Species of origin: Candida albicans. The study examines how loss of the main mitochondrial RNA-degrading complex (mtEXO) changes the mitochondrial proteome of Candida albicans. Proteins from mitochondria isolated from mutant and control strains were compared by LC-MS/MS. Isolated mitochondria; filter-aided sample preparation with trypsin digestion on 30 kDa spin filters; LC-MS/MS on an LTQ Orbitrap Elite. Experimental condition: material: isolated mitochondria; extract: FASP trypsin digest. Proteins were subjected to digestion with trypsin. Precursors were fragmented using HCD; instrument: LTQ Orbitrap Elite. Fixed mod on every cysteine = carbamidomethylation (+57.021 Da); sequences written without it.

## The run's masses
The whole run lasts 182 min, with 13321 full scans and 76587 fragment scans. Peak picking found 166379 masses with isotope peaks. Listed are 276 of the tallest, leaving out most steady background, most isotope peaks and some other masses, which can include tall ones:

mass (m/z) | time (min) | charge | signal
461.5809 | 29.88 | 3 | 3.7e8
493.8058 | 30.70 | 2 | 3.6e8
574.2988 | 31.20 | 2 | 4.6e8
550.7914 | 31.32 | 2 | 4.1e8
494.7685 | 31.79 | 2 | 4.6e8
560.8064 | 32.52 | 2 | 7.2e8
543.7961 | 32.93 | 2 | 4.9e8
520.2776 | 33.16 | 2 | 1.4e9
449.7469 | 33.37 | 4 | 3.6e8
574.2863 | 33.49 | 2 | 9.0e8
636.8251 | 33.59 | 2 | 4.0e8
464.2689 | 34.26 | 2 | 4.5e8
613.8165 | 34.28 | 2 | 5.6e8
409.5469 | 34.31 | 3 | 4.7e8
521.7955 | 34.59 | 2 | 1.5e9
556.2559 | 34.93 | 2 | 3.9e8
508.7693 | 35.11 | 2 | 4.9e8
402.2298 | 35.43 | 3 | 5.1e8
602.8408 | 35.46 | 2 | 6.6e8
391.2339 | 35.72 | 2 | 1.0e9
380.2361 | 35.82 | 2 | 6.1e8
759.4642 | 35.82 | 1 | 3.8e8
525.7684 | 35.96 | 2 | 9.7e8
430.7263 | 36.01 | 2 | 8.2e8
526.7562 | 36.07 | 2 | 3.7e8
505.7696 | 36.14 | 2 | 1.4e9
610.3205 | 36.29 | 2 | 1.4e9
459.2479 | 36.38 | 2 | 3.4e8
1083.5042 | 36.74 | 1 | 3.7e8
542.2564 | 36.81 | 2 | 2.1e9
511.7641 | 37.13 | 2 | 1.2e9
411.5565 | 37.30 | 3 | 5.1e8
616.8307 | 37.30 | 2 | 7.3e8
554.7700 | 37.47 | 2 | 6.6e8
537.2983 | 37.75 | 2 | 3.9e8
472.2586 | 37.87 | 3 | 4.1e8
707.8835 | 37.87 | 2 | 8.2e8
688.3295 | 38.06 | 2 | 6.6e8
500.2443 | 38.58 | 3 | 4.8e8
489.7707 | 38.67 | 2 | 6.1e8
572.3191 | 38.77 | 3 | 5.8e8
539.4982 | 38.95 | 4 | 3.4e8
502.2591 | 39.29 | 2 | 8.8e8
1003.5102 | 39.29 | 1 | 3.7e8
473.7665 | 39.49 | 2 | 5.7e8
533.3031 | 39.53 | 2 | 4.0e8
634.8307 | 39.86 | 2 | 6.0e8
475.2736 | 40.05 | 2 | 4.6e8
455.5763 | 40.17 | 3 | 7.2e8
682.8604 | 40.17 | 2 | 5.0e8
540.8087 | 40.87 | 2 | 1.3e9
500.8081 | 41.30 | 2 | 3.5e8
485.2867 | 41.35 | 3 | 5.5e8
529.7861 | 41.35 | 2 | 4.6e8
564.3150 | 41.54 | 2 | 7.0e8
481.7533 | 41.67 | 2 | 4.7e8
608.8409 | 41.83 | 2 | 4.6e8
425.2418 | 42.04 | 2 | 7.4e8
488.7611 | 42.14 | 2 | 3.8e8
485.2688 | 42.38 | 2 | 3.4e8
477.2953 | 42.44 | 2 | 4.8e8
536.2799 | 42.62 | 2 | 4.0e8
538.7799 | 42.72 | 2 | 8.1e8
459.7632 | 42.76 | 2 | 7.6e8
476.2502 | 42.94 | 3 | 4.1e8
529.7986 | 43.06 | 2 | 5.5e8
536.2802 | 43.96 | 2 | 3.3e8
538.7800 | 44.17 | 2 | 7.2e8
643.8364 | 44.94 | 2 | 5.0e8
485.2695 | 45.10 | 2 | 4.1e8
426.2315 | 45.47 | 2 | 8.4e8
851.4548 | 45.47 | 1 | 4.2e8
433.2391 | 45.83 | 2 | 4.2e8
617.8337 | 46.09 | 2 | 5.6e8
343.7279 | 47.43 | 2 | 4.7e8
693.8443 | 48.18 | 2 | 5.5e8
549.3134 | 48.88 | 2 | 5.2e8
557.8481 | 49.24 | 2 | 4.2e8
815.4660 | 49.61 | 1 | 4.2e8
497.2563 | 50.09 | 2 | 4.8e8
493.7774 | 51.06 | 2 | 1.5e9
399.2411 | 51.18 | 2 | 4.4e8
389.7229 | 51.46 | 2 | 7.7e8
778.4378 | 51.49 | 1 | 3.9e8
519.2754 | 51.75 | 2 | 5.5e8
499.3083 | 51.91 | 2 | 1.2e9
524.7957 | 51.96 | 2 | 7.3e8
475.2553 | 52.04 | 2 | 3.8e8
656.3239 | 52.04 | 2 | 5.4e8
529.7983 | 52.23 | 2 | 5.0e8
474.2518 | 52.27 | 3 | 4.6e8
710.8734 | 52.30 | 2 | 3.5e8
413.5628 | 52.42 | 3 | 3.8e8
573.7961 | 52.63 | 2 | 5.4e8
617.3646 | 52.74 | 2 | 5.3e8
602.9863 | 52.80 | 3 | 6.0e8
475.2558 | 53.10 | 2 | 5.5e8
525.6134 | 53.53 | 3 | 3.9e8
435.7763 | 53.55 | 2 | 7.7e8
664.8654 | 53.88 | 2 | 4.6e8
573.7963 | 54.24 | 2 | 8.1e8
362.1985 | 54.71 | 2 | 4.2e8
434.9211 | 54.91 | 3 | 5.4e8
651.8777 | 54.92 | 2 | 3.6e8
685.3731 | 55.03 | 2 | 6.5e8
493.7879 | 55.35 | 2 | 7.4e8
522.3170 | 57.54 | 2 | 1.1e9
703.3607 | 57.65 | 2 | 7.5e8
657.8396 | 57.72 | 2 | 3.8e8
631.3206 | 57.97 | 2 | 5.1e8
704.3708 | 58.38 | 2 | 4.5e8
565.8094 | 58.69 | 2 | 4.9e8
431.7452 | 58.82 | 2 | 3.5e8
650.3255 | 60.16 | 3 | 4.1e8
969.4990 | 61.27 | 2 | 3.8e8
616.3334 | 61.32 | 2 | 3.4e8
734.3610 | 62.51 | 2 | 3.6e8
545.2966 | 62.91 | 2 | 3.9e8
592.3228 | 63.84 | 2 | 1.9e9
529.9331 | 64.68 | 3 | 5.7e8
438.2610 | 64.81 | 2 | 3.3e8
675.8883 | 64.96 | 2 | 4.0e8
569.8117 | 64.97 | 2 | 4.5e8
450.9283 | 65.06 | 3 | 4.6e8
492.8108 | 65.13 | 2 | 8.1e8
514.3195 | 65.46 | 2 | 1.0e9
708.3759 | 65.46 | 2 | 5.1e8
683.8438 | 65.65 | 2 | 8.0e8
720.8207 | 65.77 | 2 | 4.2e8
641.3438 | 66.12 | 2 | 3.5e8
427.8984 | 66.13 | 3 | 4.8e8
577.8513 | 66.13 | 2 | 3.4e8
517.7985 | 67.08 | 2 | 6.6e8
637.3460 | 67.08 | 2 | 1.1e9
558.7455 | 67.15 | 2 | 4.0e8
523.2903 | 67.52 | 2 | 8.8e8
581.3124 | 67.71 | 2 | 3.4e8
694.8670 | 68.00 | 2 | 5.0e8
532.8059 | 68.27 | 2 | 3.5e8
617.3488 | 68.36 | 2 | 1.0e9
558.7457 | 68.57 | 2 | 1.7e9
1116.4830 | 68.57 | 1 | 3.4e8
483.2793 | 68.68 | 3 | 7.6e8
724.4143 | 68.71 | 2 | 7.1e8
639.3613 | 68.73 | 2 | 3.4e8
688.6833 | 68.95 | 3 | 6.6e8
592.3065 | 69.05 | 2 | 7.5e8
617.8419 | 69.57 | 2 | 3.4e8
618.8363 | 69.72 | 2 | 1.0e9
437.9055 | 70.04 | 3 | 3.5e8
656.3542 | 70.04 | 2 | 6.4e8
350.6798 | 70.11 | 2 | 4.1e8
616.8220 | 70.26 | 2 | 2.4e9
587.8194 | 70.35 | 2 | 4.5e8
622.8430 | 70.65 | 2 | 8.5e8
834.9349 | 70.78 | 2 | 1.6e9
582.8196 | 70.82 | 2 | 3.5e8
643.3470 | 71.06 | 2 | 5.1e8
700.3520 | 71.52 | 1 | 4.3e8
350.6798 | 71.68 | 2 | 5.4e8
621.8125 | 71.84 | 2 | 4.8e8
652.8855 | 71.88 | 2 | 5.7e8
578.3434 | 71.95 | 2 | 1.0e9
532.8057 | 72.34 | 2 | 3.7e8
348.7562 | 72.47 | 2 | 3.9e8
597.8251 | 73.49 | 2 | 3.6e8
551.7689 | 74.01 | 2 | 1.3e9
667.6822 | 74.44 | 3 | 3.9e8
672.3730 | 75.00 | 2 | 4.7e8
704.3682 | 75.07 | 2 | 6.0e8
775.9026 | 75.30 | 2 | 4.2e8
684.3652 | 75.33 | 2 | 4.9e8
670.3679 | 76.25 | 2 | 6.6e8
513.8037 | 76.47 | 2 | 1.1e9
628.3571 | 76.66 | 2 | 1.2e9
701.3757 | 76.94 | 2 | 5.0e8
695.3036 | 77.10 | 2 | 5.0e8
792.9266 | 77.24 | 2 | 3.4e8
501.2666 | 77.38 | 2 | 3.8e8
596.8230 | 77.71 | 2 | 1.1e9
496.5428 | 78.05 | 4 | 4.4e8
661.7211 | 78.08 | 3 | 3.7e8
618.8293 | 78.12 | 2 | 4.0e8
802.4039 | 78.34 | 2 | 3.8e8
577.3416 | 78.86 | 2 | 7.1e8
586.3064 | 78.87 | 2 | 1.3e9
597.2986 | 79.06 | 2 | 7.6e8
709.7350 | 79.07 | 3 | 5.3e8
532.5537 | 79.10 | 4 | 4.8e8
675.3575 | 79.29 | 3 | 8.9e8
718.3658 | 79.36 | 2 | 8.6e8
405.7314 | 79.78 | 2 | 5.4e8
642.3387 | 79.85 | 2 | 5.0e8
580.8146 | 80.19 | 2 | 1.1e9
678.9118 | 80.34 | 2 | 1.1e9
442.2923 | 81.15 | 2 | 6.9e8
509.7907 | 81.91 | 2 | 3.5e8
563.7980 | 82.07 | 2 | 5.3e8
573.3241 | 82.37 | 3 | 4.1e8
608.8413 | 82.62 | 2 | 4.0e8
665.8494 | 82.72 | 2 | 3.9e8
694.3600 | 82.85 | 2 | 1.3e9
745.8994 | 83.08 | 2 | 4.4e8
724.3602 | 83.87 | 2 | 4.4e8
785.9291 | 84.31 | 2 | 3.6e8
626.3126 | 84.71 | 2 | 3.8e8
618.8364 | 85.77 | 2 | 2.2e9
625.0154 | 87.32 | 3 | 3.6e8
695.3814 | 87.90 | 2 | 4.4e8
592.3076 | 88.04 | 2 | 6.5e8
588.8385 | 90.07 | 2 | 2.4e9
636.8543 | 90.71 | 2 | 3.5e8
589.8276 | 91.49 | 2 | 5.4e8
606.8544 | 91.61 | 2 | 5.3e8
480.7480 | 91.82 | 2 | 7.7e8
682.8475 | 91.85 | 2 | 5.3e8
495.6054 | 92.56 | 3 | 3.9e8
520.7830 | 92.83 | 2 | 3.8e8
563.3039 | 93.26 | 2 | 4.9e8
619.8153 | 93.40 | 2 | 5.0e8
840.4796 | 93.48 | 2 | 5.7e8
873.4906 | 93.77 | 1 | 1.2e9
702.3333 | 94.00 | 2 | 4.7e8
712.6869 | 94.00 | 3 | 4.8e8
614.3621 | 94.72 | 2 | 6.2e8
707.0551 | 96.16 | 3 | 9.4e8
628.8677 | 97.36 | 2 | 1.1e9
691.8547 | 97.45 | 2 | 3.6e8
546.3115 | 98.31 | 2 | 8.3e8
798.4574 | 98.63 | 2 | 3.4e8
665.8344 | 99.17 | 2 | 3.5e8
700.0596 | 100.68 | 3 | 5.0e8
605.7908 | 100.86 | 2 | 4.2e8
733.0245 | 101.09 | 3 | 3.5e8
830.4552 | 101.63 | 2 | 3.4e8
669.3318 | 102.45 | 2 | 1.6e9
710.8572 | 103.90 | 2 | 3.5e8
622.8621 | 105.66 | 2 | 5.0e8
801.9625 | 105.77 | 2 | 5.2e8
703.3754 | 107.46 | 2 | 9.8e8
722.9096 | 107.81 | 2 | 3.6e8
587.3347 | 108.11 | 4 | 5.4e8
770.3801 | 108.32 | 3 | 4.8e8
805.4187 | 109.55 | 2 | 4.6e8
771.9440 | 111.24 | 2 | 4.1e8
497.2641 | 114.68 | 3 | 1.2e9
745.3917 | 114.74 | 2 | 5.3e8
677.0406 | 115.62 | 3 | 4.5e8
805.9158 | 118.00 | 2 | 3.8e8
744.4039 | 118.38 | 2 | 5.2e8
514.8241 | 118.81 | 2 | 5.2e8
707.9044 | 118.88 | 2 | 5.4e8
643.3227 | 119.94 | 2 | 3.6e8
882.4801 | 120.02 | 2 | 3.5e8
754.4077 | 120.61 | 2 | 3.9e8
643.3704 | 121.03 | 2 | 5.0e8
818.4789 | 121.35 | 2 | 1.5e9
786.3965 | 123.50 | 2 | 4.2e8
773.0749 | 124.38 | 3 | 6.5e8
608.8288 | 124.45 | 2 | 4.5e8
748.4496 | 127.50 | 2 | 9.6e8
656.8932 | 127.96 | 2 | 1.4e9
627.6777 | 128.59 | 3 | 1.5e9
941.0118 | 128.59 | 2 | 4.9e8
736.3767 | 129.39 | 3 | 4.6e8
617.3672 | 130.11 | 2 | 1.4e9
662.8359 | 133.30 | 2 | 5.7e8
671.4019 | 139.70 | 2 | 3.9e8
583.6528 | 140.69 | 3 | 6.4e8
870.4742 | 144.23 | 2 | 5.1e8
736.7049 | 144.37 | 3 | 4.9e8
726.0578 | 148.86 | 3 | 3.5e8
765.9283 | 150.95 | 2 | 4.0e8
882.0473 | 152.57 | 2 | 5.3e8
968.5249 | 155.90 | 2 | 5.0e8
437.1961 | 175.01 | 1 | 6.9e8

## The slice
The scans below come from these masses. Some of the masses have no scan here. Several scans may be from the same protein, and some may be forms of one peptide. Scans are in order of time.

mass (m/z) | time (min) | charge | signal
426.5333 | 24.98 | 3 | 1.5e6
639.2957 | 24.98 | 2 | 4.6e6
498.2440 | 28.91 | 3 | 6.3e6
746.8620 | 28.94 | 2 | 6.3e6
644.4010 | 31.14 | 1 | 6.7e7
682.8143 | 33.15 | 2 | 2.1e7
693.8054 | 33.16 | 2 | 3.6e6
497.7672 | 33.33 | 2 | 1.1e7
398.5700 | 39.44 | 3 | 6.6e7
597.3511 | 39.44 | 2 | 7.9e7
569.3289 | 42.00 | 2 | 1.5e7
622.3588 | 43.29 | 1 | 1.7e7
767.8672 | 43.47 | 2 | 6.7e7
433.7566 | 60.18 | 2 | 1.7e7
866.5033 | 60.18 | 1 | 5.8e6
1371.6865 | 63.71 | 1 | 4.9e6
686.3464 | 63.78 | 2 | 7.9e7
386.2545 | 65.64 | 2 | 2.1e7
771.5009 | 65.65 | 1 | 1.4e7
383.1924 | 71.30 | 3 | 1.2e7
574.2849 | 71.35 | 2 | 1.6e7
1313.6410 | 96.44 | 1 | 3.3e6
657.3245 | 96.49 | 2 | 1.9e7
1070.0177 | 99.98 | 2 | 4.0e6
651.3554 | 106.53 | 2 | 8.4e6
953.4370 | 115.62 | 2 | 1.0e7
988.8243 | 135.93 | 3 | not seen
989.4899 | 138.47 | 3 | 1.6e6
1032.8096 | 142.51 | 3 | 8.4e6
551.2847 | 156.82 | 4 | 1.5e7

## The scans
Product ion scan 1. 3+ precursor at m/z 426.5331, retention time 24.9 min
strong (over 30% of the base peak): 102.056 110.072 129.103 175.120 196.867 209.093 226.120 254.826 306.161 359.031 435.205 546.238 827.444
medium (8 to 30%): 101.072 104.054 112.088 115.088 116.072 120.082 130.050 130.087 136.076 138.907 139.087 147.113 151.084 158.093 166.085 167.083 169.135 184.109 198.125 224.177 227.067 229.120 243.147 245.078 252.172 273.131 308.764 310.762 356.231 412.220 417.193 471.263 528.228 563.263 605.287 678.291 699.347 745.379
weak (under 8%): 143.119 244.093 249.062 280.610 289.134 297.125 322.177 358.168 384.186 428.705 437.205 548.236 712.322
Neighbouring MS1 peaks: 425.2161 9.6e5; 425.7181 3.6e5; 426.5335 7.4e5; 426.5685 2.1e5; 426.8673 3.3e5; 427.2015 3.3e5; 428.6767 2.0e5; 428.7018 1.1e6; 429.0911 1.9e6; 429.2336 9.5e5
Top candidate: NKIDEDQEMR
Confidence: near certain
Not ruled out: none in contention
Assigned peaks: {"immonium Q": 101.072, "immonium E": 102.056, "immonium M": 104.054, "immonium R-NH3": 112.088, "y1-NH3": 158.093, "y1": 175.120, "b2-NH3": 226.120, "b2": 243.147, "y4-H2O++": 273.131, "y2-NH3": 289.134, "y2": 306.161, "b3": 356.231, "b6++": 358.168, "y3-H2O": 417.193, "y3": 435.205, "b4": 471.263, "y4-NH3": 546.238, "y4": 563.263, "y5": 678.291}

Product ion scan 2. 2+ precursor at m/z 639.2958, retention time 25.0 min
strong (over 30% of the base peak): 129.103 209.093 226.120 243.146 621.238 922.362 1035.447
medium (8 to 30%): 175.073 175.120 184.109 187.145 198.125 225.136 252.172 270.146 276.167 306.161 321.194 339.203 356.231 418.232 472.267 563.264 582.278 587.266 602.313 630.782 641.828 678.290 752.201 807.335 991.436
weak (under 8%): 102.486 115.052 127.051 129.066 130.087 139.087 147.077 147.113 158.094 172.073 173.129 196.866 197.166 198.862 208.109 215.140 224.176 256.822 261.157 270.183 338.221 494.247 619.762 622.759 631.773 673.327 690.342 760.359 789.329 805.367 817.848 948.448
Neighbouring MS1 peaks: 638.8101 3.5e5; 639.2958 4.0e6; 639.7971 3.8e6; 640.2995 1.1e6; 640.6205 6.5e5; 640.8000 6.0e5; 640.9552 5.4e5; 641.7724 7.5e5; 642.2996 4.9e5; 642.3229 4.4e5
The same neutral mass as scan 1, at another charge and at about the same time. Recurring here: that scan's b2, b3, y1, y2, y4 and y5.
Top candidate: NKIDEDQEMR
Confidence: near certain
Not ruled out: none in contention
Assigned peaks: {"y1-NH3": 158.094, "y1": 175.120, "b2-H2O": 225.136, "b2-NH3": 226.120, "b2": 243.146, "y2": 306.161, "b3-H2O": 338.221, "b3-NH3": 339.203, "b3": 356.231, "y4": 563.264, "y9++": 582.278, "prec-NH3++": 630.782, "y5": 678.290, "y6-H2O": 789.329, "y6": 807.335, "y7": 922.362, "y8": 1035.447}

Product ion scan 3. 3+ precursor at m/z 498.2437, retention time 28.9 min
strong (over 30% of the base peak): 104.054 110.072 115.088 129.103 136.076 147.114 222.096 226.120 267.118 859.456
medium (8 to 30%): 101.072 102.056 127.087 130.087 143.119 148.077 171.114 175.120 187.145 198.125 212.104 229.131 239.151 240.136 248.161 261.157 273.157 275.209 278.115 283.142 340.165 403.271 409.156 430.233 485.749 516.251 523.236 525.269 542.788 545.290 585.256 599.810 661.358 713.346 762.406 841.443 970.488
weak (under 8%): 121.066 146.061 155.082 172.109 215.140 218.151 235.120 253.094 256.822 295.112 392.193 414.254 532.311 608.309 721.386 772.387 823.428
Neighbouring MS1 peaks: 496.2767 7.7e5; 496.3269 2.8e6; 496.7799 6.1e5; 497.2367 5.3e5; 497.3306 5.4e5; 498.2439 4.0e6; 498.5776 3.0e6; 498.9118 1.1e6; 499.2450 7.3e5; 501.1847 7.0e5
Top candidate: MYGGPQPTEEQKK
Confidence: near certain
Not ruled out: none in contention
Assigned peaks: {"immonium Q": 101.072, "immonium E": 102.056, "immonium M": 104.054, "internal GP-CO": 127.087, "y1-H2O": 129.103, "y1-NH3": 130.087, "immonium Y": 136.076, "y1": 147.114, "internal GP": 155.082, "internal PQ-CO": 198.125, "internal GGP": 212.104, "internal PQ": 226.120, "a2": 267.118, "y2": 275.209, "internal YGG": 278.115, "internal GPQ": 283.142, "b2": 295.112, "internal GGPQ": 340.165, "y3": 403.271, "b4": 409.156, "y7++": 430.233, "y8-NH3++": 485.749, "y4": 532.311, "y9++": 542.788, "internal PTEEQ": 585.256, "y11++": 599.810, "y5": 661.358, "internal PTEEQK": 713.346, "y6": 762.406, "y7-H2O": 841.443, "y7": 859.456, "y8-NH3": 970.488}

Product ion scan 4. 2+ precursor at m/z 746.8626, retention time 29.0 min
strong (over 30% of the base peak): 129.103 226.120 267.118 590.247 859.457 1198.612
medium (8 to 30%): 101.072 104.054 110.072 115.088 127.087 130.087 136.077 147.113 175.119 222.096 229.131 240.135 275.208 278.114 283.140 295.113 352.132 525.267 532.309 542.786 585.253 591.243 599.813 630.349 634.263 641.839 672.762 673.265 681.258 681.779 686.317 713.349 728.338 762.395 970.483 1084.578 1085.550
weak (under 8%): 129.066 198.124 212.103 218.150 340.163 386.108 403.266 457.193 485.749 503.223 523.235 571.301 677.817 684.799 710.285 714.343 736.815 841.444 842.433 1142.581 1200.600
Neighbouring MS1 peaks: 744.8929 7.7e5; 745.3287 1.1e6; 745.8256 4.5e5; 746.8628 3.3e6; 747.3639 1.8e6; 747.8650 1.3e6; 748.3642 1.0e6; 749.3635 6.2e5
Same neutral mass as scan 3, at another charge and at about the same time. Shared peaks include that scan's y1, y2, y3, y4, y6, y7, y9++ and y11++.
Top candidate: MYGGPQPTEEQKK
Confidence: near certain
Not ruled out: none in contention
Assigned peaks: {"immonium Q": 101.072, "immonium M": 104.054, "y1-H2O": 129.103, "y1-NH3": 130.087, "immonium Y": 136.077, "y1": 147.113, "internal PQ-CO": 198.124, "internal GGP": 212.103, "internal PQ": 226.120, "a2": 267.118, "y2": 275.208, "internal YGG": 278.114, "internal GPQ": 283.140, "b2": 295.113, "internal GGPQ": 340.163, "b3": 352.132, "y3": 403.266, "internal PTEE": 457.193, "y8-NH3++": 485.749, "y4": 532.309, "y9++": 542.786, "y10++": 571.301, "internal PTEEQ": 585.253, "y11++": 599.813, "b6": 634.263, "internal PTEEQK": 713.349, "y6": 762.395, "y7-H2O": 841.444, "y7-NH3": 842.433, "y7": 859.457, "y8-NH3": 970.483, "y9": 1084.578, "y11": 1198.612}

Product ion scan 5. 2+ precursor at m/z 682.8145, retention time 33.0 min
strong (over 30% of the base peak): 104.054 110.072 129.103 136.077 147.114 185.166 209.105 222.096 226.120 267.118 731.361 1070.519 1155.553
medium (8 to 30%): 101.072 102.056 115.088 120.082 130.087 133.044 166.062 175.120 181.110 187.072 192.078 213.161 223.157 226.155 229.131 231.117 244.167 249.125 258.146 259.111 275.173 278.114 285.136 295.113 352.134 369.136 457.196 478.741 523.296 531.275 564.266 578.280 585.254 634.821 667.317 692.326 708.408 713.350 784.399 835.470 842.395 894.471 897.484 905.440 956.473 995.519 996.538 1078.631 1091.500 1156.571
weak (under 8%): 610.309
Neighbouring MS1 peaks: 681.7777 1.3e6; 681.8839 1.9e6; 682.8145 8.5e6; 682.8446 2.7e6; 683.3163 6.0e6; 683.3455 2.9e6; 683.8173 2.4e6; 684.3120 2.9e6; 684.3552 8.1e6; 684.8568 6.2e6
Compared with scan 3, the neutral mass is about 128.09 Da lighter. Shared peaks include scan 3's b2 and y1. Moved by the same mass, divided by the ion's charge: scan 3's y3 to 275.173 (y2 here), y7 to 731.361 (y6 here), y9++ to 478.741 (y8++ here).
Top candidate: MYGGPQPTEEQK
Confidence: near certain
Not ruled out: none in contention
Assigned peaks: {"immonium Q": 101.072, "immonium E": 102.056, "immonium M": 104.054, "y1-H2O": 129.103, "y1-NH3": 130.087, "immonium Y": 136.077, "y1": 147.114, "y2-NH3": 258.146, "a2": 267.118, "y2": 275.173, "internal YGG": 278.114, "b2": 295.113, "b3": 352.134, "internal PTEE": 457.196, "y8++": 478.741, "internal PTEEQ": 585.254, "y6-H2O": 713.350, "y6": 731.361, "y7-NH3": 842.395, "y8": 956.473, "y10": 1070.519}

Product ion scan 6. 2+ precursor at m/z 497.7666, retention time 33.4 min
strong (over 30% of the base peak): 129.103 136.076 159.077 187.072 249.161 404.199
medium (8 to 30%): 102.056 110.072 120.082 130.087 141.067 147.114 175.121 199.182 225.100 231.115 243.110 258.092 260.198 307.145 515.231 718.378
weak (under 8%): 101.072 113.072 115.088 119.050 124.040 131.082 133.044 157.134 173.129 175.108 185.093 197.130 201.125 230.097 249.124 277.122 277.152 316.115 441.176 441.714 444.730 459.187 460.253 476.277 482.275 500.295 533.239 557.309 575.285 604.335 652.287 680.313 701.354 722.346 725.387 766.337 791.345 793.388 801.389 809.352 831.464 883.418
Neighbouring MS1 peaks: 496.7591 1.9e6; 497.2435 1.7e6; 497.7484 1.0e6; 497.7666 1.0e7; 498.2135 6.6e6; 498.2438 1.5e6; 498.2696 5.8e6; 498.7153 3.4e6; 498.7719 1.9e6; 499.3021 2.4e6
Top candidate: YINQSEIK
Confidence: near certain
Not ruled out: none in contention
Assigned peaks: {"immonium Q": 101.072, "immonium E": 102.056, "y1-H2O": 129.103, "y1-NH3": 130.087, "immonium Y": 136.076, "y1": 147.114, "a2": 249.161, "y2": 260.198, "internal NQSE": 459.187, "y4": 476.277, "y5": 604.335, "y6-NH3": 701.354, "y6": 718.378, "y7": 831.464}
Likely interfering peptide: GEEFEPCK (2+, m/z 498.21): b2 187.072, y2 307.145, b3 316.115, y3 404.199, y4 533.239, y5 680.313, y6 809.352

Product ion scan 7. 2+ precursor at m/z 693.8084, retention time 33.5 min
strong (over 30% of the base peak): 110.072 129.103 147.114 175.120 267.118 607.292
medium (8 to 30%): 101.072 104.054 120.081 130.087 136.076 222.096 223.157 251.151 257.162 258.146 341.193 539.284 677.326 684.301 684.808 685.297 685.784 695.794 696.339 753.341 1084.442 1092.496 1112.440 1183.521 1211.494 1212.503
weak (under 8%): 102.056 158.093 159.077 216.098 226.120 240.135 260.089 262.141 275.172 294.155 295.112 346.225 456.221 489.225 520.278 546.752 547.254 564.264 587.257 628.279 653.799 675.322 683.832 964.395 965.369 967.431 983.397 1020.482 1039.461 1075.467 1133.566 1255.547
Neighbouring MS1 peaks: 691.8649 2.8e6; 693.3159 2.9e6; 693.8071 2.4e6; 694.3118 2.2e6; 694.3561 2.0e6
Relative to scan 5, the neutral mass is about 21.99 Da heavier. Shared peaks include that scan's b2, y1 and y2. Shifted by that mass: scan 5's y6 to 753.341, y10 to 1092.496.
Top candidate: MYGGPQPTEEQK and a sodium ion in place of a proton (+21.982 Da), position not fixed by the fragments
Confidence: very likely
Not ruled out: none in contention
Assigned peaks: {"immonium Q": 101.072, "immonium E": 102.056, "immonium M": 104.054, "y1-H2O": 129.103, "y1-NH3": 130.087, "immonium Y": 136.076, "y1": 147.114, "y2-H2O": 257.162, "y2-NH3": 258.146, "a2": 267.118, "y2": 275.172, "b2": 295.112, "y10++": 546.752, "y10++ iso1": 547.254, "y11++": 628.279, "prec-H2O++": 684.808, "prec-NH3++": 685.297, "y6": 753.341, "b9-H2O": 965.369, "b9": 983.397, "y10-NH3": 1075.467, "a10": 1084.442, "y10": 1092.496, "b10": 1112.440, "y11": 1255.547}

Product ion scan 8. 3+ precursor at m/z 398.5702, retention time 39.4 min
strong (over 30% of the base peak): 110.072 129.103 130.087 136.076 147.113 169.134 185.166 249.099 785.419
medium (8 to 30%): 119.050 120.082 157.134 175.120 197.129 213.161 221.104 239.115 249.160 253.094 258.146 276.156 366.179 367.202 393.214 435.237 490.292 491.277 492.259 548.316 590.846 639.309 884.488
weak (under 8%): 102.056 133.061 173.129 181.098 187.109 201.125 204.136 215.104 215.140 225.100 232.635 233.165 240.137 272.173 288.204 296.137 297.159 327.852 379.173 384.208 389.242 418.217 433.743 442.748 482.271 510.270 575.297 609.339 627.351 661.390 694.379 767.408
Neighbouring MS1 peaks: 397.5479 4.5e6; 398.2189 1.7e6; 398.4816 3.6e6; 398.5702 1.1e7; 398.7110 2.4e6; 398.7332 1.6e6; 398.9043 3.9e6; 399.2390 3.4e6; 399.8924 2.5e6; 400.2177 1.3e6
Top candidate: IVPVGTHTLEK
Confidence: near certain
Not ruled out: none in contention
Assigned peaks: {"immonium E": 102.056, "immonium H": 110.072, "y1-H2O": 129.103, "y1-NH3": 130.087, "y1": 147.113, "a2": 185.166, "b2": 213.161, "y2-H2O": 258.146, "y2": 276.156, "internal GTH": 296.137, "y9+++": 327.852, "y7-H2O++": 384.208, "y3": 389.242, "y7++": 393.214, "y8-H2O++": 433.743, "y8++": 442.748, "y9-H2O++": 482.271, "y4": 490.292, "y9++": 491.277, "internal PVGTH": 492.259, "y5-H2O": 609.339, "y5": 627.351, "y7-H2O": 767.408, "y7": 785.419, "y8": 884.488}

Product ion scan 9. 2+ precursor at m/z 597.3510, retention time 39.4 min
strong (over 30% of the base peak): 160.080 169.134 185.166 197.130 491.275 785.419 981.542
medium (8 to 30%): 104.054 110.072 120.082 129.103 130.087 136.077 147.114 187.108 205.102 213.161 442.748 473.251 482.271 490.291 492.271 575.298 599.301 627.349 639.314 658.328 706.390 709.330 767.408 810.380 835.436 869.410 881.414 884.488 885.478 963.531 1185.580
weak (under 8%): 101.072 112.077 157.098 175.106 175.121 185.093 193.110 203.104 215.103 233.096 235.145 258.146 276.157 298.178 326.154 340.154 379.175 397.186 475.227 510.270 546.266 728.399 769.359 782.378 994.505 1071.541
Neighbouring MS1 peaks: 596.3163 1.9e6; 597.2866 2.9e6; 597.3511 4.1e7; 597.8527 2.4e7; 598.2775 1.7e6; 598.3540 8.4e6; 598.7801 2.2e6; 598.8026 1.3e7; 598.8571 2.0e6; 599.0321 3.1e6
Same neutral mass as scan 8, at another charge and at about the same time. Shared peaks include scan 8's y1, y2, y4, y5, y7, y8, y8++ and y9++.
Top candidate: IVPVGTHTLEK
Confidence: near certain
Not ruled out: none in contention
Assigned peaks: {"immonium H": 110.072, "y1-H2O": 129.103, "y1-NH3": 130.087, "y1": 147.114, "internal VG": 157.098, "internal VP-CO": 169.134, "a2": 185.166, "internal VP": 197.130, "b2": 213.161, "y2-H2O": 258.146, "y2": 276.157, "internal GTHT": 397.186, "y8++": 442.748, "y9-H2O++": 482.271, "y4": 490.291, "y9++": 491.275, "y5": 627.349, "y6": 728.399, "y7-H2O": 767.408, "y7": 785.419, "y8": 884.488, "y9-H2O": 963.531, "y9": 981.542}

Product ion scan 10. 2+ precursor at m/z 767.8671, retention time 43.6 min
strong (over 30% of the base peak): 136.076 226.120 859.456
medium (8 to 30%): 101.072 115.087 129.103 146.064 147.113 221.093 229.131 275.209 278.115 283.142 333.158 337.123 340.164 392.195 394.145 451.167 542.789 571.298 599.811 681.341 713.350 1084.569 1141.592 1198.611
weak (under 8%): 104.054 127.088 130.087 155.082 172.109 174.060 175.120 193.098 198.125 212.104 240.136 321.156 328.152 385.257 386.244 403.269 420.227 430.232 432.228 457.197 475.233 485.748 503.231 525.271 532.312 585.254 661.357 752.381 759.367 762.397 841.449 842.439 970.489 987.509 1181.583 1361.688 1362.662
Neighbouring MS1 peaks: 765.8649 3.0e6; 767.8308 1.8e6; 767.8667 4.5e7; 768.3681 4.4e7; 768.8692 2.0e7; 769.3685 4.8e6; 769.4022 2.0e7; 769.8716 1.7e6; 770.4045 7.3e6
Relative to scan 4, this peptide measures about 42.01 Da heavier. Shared peaks include that scan's y4, y6, y7, y9, y9++, y10++, y11 and y11++. Moved by the same mass: scan 4's b2 to 337.123, b3 to 394.145.
Top candidate: (+42.01)-MYGGPQPTEEQKK
Confidence: near certain
Not ruled out: none in contention
Assigned peaks: {"immonium Q": 101.072, "immonium M": 104.054, "internal GP-CO": 127.088, "y1-H2O": 129.103, "y1-NH3": 130.087, "immonium Y": 136.076, "a1": 146.064, "y1": 147.113, "internal GP": 155.082, "b1": 174.060, "internal YG-CO": 193.098, "internal PQ-CO": 198.125, "internal GGP": 212.104, "internal YG": 221.093, "internal PQ": 226.120, "y2": 275.209, "internal YGG": 278.115, "internal GPQ": 283.142, "internal PTE": 328.152, "b2": 337.123, "internal GGPQ": 340.164, "y3-H2O": 385.257, "y3-NH3": 386.244, "b3": 394.145, "y3": 403.269, "y7++": 430.232, "b4": 451.167, "internal PTEE": 457.197, "y8-NH3++": 485.748, "y4": 532.312, "y9++": 542.789, "y10++": 571.298, "internal PTEEQ": 585.254, "y11++": 599.811, "y5": 661.357, "y12++": 681.341, "internal PTEEQK": 713.350, "y6": 762.397, "y7-H2O": 841.449, "y7": 859.456, "y8-NH3": 970.489, "y8": 987.509, "y9": 1084.569, "y10": 1141.592, "y11-NH3": 1181.583, "y11": 1198.611, "y12": 1361.688}

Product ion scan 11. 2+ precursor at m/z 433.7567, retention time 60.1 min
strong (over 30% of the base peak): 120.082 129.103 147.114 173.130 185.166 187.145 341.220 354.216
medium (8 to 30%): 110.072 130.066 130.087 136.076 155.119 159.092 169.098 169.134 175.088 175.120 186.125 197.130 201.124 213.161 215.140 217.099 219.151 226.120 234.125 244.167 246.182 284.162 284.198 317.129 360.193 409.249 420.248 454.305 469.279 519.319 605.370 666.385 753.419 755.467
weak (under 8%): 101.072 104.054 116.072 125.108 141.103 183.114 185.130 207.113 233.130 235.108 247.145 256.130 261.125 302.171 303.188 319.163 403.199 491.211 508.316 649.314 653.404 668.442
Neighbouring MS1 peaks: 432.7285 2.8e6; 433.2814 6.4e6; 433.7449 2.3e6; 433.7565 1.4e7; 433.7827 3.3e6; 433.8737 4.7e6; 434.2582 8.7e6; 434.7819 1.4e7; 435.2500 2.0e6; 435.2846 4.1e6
Top candidate: LSFVSSVK
Confidence: near certain
Not ruled out: none in contention
Assigned peaks: {"immonium F": 120.082, "y1-H2O": 129.103, "y1-NH3": 130.087, "y1": 147.114, "a2": 173.130, "b2-H2O": 183.114, "b2": 201.124, "y2": 246.182, "y4": 420.248, "y5": 519.319, "y6": 666.385, "y7": 753.419}

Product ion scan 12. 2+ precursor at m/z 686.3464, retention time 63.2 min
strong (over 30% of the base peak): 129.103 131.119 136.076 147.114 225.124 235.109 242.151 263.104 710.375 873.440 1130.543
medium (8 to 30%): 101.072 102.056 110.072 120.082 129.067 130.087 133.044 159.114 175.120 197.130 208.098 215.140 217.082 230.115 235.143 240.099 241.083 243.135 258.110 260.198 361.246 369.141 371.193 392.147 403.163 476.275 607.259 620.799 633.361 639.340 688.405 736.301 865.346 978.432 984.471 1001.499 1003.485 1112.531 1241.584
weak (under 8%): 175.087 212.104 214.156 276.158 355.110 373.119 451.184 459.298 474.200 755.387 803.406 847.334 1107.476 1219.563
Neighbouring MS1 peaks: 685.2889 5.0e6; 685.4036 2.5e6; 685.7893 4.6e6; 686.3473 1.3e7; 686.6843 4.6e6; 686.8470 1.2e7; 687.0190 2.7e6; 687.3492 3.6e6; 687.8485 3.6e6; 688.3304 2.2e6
Top candidate: LQEQYAYDTLK
Confidence: near certain
Not ruled out: none in contention
Assigned peaks: {"immonium Q": 101.072, "immonium E": 102.056, "y1-H2O": 129.103, "y1-NH3": 130.087, "immonium Y": 136.076, "y1": 147.114, "a2": 214.156, "b2-NH3": 225.124, "b2": 242.151, "y2": 260.198, "y3": 361.246, "b3": 371.193, "internal AYDT": 451.184, "y4": 476.275, "y10-H2O++": 620.799, "y5": 639.340, "y6": 710.375, "y7": 873.440, "y8-NH3": 984.471, "y8": 1001.499, "y9-H2O": 1112.531, "y9": 1130.543, "y10-NH3": 1241.584}
Likely interfering peptide: DFELEESDEEK (2+, m/z 685.29): b2 263.104, y2 276.158, b3 392.147, y5 607.259, y6 736.301, y7 865.346, y8 978.432, y9 1107.476

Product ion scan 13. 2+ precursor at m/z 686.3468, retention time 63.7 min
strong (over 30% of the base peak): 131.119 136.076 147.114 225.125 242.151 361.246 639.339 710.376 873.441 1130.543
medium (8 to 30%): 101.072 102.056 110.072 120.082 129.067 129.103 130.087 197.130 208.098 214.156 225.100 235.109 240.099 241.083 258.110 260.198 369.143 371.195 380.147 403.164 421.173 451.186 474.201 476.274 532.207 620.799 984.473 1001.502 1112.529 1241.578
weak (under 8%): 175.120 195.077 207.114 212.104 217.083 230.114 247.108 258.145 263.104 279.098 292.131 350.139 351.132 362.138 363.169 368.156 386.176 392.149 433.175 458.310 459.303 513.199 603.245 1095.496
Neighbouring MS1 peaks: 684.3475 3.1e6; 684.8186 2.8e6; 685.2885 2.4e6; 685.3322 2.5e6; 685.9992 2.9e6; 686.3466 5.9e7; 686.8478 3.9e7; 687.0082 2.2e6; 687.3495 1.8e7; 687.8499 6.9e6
Same precursor as scan 12. The peaks in common include scan 12's y2, y3, y4, y5, y6, y7, y8 and y9.
Top candidate: LQEQYAYDTLK
Confidence: near certain
Not ruled out: none in contention
Assigned peaks: {"immonium Q": 101.072, "immonium E": 102.056, "y1-H2O": 129.103, "y1-NH3": 130.087, "immonium Y": 136.076, "y1": 147.114, "internal YA-CO": 207.114, "a2": 214.156, "internal DT": 217.083, "b2-NH3": 225.125, "internal QE-CO": 230.114, "internal YA": 235.109, "internal QE-H2O": 240.099, "b2": 242.151, "internal QE": 258.110, "y2": 260.198, "internal YD": 279.098, "internal QY": 292.131, "internal AYD": 350.139, "y3": 361.246, "internal YDT-H2O": 362.138, "internal QYA": 363.169, "b3": 371.195, "internal YDT": 380.147, "internal EQY-H2O": 403.164, "internal EQY": 421.173, "internal AYDT": 451.186, "y4": 476.274, "internal YAYD": 513.199, "y10-H2O++": 620.799, "y5": 639.339, "y6": 710.376, "y7": 873.441, "y8-NH3": 984.473, "y8": 1001.502, "y9-H2O": 1112.529, "y9": 1130.543, "y10-NH3": 1241.578}

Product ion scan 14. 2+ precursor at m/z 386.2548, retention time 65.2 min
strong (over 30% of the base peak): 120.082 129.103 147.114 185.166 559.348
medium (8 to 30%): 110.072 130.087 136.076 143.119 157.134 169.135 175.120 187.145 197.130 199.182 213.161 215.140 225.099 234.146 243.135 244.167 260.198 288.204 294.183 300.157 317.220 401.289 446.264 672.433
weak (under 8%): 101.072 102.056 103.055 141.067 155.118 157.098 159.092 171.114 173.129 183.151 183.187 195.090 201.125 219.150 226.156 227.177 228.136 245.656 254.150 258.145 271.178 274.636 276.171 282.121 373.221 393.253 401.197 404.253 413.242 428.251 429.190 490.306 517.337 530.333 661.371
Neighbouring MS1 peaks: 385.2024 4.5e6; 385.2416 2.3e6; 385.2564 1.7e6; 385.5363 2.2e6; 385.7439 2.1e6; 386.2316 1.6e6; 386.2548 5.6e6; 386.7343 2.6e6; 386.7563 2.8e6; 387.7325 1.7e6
Top candidate: VLLEGLK
Confidence: near certain
Not ruled out: none in contention
Assigned peaks: {"immonium E": 102.056, "y1-H2O": 129.103, "y1-NH3": 130.087, "y1": 147.114, "a2": 185.166, "b2": 213.161, "y2": 260.198, "internal LEG": 300.157, "y3": 317.220, "internal LLEG": 413.242, "y4-H2O": 428.251, "y4": 446.264, "y5": 559.348, "y6": 672.433}

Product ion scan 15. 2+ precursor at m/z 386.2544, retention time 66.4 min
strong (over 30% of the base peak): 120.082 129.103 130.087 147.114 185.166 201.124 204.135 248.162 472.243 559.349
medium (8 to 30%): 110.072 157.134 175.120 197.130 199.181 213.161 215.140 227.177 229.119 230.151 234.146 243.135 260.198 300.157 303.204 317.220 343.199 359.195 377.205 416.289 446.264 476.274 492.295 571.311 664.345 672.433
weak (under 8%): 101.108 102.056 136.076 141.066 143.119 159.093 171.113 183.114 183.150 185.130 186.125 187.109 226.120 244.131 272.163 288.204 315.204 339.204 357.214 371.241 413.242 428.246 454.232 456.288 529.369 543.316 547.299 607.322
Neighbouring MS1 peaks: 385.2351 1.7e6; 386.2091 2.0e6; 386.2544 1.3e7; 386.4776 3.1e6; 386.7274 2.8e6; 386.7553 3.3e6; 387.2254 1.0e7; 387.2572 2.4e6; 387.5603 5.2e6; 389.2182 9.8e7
Same precursor as scan 14. Shared peaks include scan 14's b2, y1, y2, y3, y4, y5 and y6.
Top candidate: VLLEGLK
Confidence: very likely
Not ruled out: none in contention
Assigned peaks: {"immonium K": 101.108, "immonium E": 102.056, "y1-H2O": 129.103, "y1-NH3": 130.087, "y1": 147.114, "a2": 185.166, "b2": 213.161, "y2": 260.198, "internal LEG": 300.157, "y3": 317.220, "internal LLEG": 413.242, "y4": 446.264, "y5": 559.349, "y6": 672.433}

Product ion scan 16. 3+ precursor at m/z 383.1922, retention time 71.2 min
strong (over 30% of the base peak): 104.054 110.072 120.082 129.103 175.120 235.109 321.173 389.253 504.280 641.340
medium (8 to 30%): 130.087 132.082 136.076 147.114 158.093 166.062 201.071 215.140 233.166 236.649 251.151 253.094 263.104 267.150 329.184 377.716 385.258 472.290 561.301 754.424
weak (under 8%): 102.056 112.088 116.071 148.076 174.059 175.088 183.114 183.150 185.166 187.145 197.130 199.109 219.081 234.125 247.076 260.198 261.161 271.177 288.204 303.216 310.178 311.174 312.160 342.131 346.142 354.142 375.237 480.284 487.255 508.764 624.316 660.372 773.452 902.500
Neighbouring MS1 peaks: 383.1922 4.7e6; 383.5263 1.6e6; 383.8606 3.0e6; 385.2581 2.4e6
Top candidate: MDFIHDTIR
Confidence: near certain
Not ruled out: none in contention
Assigned peaks: {"immonium M": 104.054, "immonium H": 110.072, "immonium R-NH3": 112.088, "immonium F": 120.082, "y1-NH3": 158.093, "y1": 175.120, "internal TI-CO": 187.145, "internal TI-H2O": 197.130, "internal TI": 215.140, "a2": 219.081, "internal FI-CO": 233.166, "internal DF-CO": 235.109, "b2": 247.076, "internal IH": 251.151, "internal HD": 253.094, "internal FI": 261.161, "internal DF": 263.104, "y2-NH3": 271.177, "y2": 288.204, "y5++": 321.173, "internal HDT": 354.142, "y6++": 377.716, "y3": 389.253, "y4-NH3": 487.255, "y4": 504.280, "y8++": 508.764, "y5-NH3": 624.316, "y5": 641.340, "y6": 754.424}

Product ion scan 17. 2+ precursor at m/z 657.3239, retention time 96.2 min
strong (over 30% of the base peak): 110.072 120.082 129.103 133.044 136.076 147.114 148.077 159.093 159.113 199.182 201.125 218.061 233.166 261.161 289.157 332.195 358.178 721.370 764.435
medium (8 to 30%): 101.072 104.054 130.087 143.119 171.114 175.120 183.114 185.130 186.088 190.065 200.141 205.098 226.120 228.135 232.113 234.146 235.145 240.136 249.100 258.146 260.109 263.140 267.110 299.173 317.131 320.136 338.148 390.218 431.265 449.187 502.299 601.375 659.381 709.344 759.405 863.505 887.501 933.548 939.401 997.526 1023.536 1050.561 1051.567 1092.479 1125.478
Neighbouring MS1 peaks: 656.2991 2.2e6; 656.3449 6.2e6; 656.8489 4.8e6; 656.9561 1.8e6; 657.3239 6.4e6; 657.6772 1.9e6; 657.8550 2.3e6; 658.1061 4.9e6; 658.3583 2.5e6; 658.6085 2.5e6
Top candidate: GCVYLPAYGWK
Confidence: near certain
Not ruled out: none in contention
Assigned peaks: {"y1-H2O": 129.103, "y1-NH3": 130.087, "immonium C(cam)": 133.044, "immonium Y": 136.076, "y1": 147.114, "immonium W": 159.093, "a2": 190.065, "b2": 218.061, "b3": 317.131, "y3": 390.218, "y6": 721.370, "y8": 997.526}

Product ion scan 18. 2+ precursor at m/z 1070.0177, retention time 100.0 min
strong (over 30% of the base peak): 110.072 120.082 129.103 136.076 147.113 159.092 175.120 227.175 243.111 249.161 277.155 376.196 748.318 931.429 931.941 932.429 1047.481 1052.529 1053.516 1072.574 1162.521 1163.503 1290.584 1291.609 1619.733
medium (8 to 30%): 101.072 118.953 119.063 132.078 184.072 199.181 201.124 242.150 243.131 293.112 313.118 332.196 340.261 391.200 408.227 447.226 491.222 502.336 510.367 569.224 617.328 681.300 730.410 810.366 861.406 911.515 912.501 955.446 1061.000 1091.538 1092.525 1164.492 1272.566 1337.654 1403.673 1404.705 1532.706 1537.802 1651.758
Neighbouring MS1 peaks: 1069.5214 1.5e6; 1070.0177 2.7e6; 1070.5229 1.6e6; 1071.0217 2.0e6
Top candidate: YINQSEIKDWLQEDSNR as its M+1 isotope
Confidence: near certain
Not ruled out: none in contention
Assigned peaks: {"immonium Q": 101.072, "immonium Y": 136.076, "immonium W": 159.092, "y1": 175.120, "a2": 249.161, "b2": 277.155, "y3": 376.196, "b3": 391.200, "y4": 491.222, "y6": 748.318, "y7": 861.406, "y15++": 931.429, "y8": 1047.481, "prec-NH3++": 1061.000, "b9": 1091.538, "y9": 1162.521, "y10": 1290.584, "y11": 1403.673, "y12": 1532.706}

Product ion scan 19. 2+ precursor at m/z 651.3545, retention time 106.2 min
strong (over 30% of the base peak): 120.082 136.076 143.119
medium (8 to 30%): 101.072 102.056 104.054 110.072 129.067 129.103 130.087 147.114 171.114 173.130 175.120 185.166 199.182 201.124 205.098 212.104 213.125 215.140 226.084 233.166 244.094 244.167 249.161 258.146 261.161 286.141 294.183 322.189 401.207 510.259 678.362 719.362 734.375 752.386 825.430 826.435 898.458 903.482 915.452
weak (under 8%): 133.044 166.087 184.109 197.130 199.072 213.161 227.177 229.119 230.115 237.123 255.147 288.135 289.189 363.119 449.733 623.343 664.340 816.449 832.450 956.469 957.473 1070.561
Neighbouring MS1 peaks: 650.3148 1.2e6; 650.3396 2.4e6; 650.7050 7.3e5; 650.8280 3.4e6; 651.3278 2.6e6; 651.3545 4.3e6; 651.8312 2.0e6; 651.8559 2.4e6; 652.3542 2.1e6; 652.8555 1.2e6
Top candidate: GIDLSADVLEAAK
Confidence: near certain
Not ruled out: none in contention
Assigned peaks: {"immonium E": 102.056, "y1-H2O": 129.103, "y1-NH3": 130.087, "a2": 143.119, "y1": 147.114, "b2": 171.114, "y2-NH3": 201.124, "a3": 258.146, "b3": 286.141, "y3": 289.189, "y4-NH3": 401.207, "y8": 816.449, "y9": 903.482}

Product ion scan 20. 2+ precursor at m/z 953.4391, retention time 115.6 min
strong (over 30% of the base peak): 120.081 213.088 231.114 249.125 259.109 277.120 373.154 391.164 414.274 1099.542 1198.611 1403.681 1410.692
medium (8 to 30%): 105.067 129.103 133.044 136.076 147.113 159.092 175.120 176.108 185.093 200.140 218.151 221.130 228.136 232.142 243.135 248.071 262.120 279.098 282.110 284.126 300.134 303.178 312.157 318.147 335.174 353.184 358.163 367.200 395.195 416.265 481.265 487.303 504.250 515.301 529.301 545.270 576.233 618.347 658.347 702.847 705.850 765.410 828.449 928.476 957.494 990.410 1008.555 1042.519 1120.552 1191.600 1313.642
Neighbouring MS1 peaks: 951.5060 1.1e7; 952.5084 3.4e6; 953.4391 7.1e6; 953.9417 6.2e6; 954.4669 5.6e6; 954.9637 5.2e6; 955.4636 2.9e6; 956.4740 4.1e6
Top candidate: FTSCPDVGNYFMAIQR
Confidence: near certain
Not ruled out: none in contention
Assigned peaks: {"immonium F": 120.081, "immonium C(cam)": 133.044, "immonium Y": 136.076, "y1": 175.120, "a2": 221.130, "b2-H2O": 231.114, "b2": 249.125, "y2": 303.178, "internal PDV": 312.157, "b3-H2O": 318.147, "y3": 416.265, "y4": 487.303, "y5": 618.347, "y12++": 705.850, "y6": 765.410, "y7": 928.476, "y8": 1042.519, "y9": 1099.542, "y10": 1198.611, "y11": 1313.642, "y12": 1410.692}
Likely interfering peptide: EFNLPDAYEGIEDPVAK (2+, m/z 953.96): y1 147.113, y2 218.151, b2 277.120, b3 391.164, y4 414.274, b4 504.250, y5 529.301, y6 658.347, y8 828.449, y9 957.494, y10 1120.552, y11 1191.600, y13 1403.681

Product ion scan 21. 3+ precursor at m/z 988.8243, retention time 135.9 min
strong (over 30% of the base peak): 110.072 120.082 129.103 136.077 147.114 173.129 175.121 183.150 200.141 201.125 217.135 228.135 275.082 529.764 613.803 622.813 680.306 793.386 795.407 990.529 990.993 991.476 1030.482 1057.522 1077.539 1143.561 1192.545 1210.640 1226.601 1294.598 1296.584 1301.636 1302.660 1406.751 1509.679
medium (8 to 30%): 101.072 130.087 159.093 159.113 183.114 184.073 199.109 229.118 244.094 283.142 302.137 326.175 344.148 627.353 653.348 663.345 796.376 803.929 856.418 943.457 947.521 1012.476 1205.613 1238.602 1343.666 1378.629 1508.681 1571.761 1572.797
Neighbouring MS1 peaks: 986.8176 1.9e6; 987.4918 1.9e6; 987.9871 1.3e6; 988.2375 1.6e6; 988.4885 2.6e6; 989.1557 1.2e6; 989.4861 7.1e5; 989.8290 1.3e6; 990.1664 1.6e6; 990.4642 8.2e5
Top candidate: RDEILNDSSLTVLDVGCGGGILSESMAR
Confidence: near certain
Not ruled out: none in contention
Assigned peaks: {"y1": 175.121, "internal GGI": 228.135, "internal GCG": 275.082, "b11-H2O++": 613.803, "b11++": 622.813, "b5": 627.353, "b12-H2O++": 663.345, "y6": 680.306, "y7": 793.386, "b7": 856.418, "b8": 943.457, "b9-H2O": 1012.476, "b9": 1030.482, "y11": 1077.539, "b10": 1143.561, "b11-H2O": 1226.601, "y13": 1294.598, "b12": 1343.666, "y15": 1508.681, "y15 iso1": 1509.679, "b14": 1571.761}

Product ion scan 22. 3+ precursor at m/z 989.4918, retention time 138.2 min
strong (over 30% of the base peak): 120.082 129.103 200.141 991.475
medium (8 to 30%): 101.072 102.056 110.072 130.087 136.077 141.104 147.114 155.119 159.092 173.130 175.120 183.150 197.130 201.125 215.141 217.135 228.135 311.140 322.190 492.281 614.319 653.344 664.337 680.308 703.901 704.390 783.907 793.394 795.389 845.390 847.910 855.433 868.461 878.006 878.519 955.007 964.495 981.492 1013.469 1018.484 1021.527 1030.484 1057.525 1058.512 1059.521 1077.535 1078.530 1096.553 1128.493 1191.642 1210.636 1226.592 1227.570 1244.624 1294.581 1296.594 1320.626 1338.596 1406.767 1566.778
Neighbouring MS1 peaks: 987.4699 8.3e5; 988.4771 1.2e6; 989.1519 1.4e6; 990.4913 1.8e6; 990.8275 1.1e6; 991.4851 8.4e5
Top candidate: RDEILNDSSLTVLDVGCGGGILSESMAR as its M+2 isotope
Confidence: very likely
Not ruled out: none in contention
Assigned peaks: {"immonium E": 102.056, "y1": 175.120, "y6": 680.308, "y7": 793.394, "b16-H2O++": 855.433, "b9-NH3": 1013.469, "b9": 1030.484, "y11-H2O": 1059.521, "y11": 1077.535, "y11 iso1": 1078.530, "b11-H2O": 1226.592, "b11": 1244.624, "y13": 1294.581}

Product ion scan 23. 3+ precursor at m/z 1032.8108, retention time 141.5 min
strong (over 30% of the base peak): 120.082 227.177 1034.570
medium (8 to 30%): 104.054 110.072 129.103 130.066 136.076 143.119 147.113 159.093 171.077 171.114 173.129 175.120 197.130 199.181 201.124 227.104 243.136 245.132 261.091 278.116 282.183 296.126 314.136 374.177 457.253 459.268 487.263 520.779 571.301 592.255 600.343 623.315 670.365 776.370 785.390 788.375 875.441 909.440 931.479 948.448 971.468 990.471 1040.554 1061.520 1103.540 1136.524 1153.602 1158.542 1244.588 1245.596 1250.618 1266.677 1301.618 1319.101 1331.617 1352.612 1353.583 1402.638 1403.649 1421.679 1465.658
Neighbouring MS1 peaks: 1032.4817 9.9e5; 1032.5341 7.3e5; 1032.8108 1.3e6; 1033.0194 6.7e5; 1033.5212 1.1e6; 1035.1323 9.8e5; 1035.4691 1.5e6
Top candidate: GLTSTSESEMSHFNALASSWWDVNGPQR as its M+2 isotope
Confidence: very likely
Not ruled out: none in contention
Assigned peaks: {"immonium M": 104.054, "immonium H": 110.072, "immonium F": 120.082, "a2": 143.119, "immonium W": 159.093, "b2": 171.114, "y1": 175.120, "y4": 457.253, "y5": 571.301, "y6": 670.365, "y7": 785.390, "y8": 971.468, "y10": 1244.588, "y10 iso1": 1245.596, "y11": 1331.617, "y12": 1402.638, "y12 iso1": 1403.649}

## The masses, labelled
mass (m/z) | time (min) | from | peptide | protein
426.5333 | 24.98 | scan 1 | NKIDEDQEMR | COQ3
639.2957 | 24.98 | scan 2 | NKIDEDQEMR | COQ3
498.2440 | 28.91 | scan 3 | MYGGPQPTEEQKK | Uncharacterized protein (A0A1D8PDX1)
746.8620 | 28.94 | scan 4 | MYGGPQPTEEQKK | Uncharacterized protein (A0A1D8PDX1)
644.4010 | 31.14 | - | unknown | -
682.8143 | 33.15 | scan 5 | MYGGPQPTEEQK | Uncharacterized protein (A0A1D8PDX1)
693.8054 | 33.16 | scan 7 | MYGGPQPTEEQK + a sodium ion in place of a proton (+21.982 Da) (site open) | Uncharacterized protein (A0A1D8PDX1)
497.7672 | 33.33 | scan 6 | YINQSEIK | COQ3
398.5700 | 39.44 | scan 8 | IVPVGTHTLEK | COQ3
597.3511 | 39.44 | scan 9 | IVPVGTHTLEK | COQ3
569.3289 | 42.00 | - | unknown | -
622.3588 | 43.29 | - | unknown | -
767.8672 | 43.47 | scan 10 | (+42.01)-MYGGPQPTEEQKK | Uncharacterized protein (A0A1D8PDX1)
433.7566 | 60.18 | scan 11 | LSFVSSVK | COQ3
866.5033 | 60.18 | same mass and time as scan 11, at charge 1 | LSFVSSVK | COQ3
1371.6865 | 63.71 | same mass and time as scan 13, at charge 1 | LQEQYAYDTLK | Uncharacterized protein (A0A1D8PDX1)
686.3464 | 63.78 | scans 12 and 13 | LQEQYAYDTLK | Uncharacterized protein (A0A1D8PDX1)
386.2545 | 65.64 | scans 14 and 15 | VLLEGLK | COQ3
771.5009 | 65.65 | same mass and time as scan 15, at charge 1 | VLLEGLK | COQ3
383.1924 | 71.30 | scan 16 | MDFIHDTIR | COQ3
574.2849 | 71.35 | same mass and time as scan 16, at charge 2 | MDFIHDTIR | COQ3
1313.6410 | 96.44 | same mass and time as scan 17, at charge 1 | GCVYLPAYGWK | COQ3
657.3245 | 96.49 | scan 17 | GCVYLPAYGWK | COQ3
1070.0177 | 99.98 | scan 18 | YINQSEIKDWLQEDSNR as its M+1 isotope | COQ3
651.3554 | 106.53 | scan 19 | GIDLSADVLEAAK | COQ3
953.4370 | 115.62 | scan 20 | FTSCPDVGNYFMAIQR | COQ3
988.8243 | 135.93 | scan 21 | RDEILNDSSLTVLDVGCGGGILSESMAR | COQ3
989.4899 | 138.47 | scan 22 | RDEILNDSSLTVLDVGCGGGILSESMAR as its M+2 isotope | COQ3
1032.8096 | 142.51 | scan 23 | GLTSTSESEMSHFNALASSWWDVNGPQR as its M+2 isotope | COQ3
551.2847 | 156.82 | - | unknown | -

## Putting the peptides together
- Scans 1, 2, 6, 8, 9, 11, 14, 15, 16, 17, 18, 19, 20, 21, 22 and 23: 12 peptides of Ubiquinone biosynthesis O-methyltransferase, mitochondrial (COQ3, O93995). These scans cover residues 43-70, 80-88, 117-175, 222-228, 261-288 and 299-325 of its 327 residues.
- Scans 3, 4, 5, 7, 10, 12 and 13: 3 peptides of Uncharacterized protein (CAALFM_C106640CA, A0A1D8PDX1). These scans cover residues 1-24 of its 47 residues.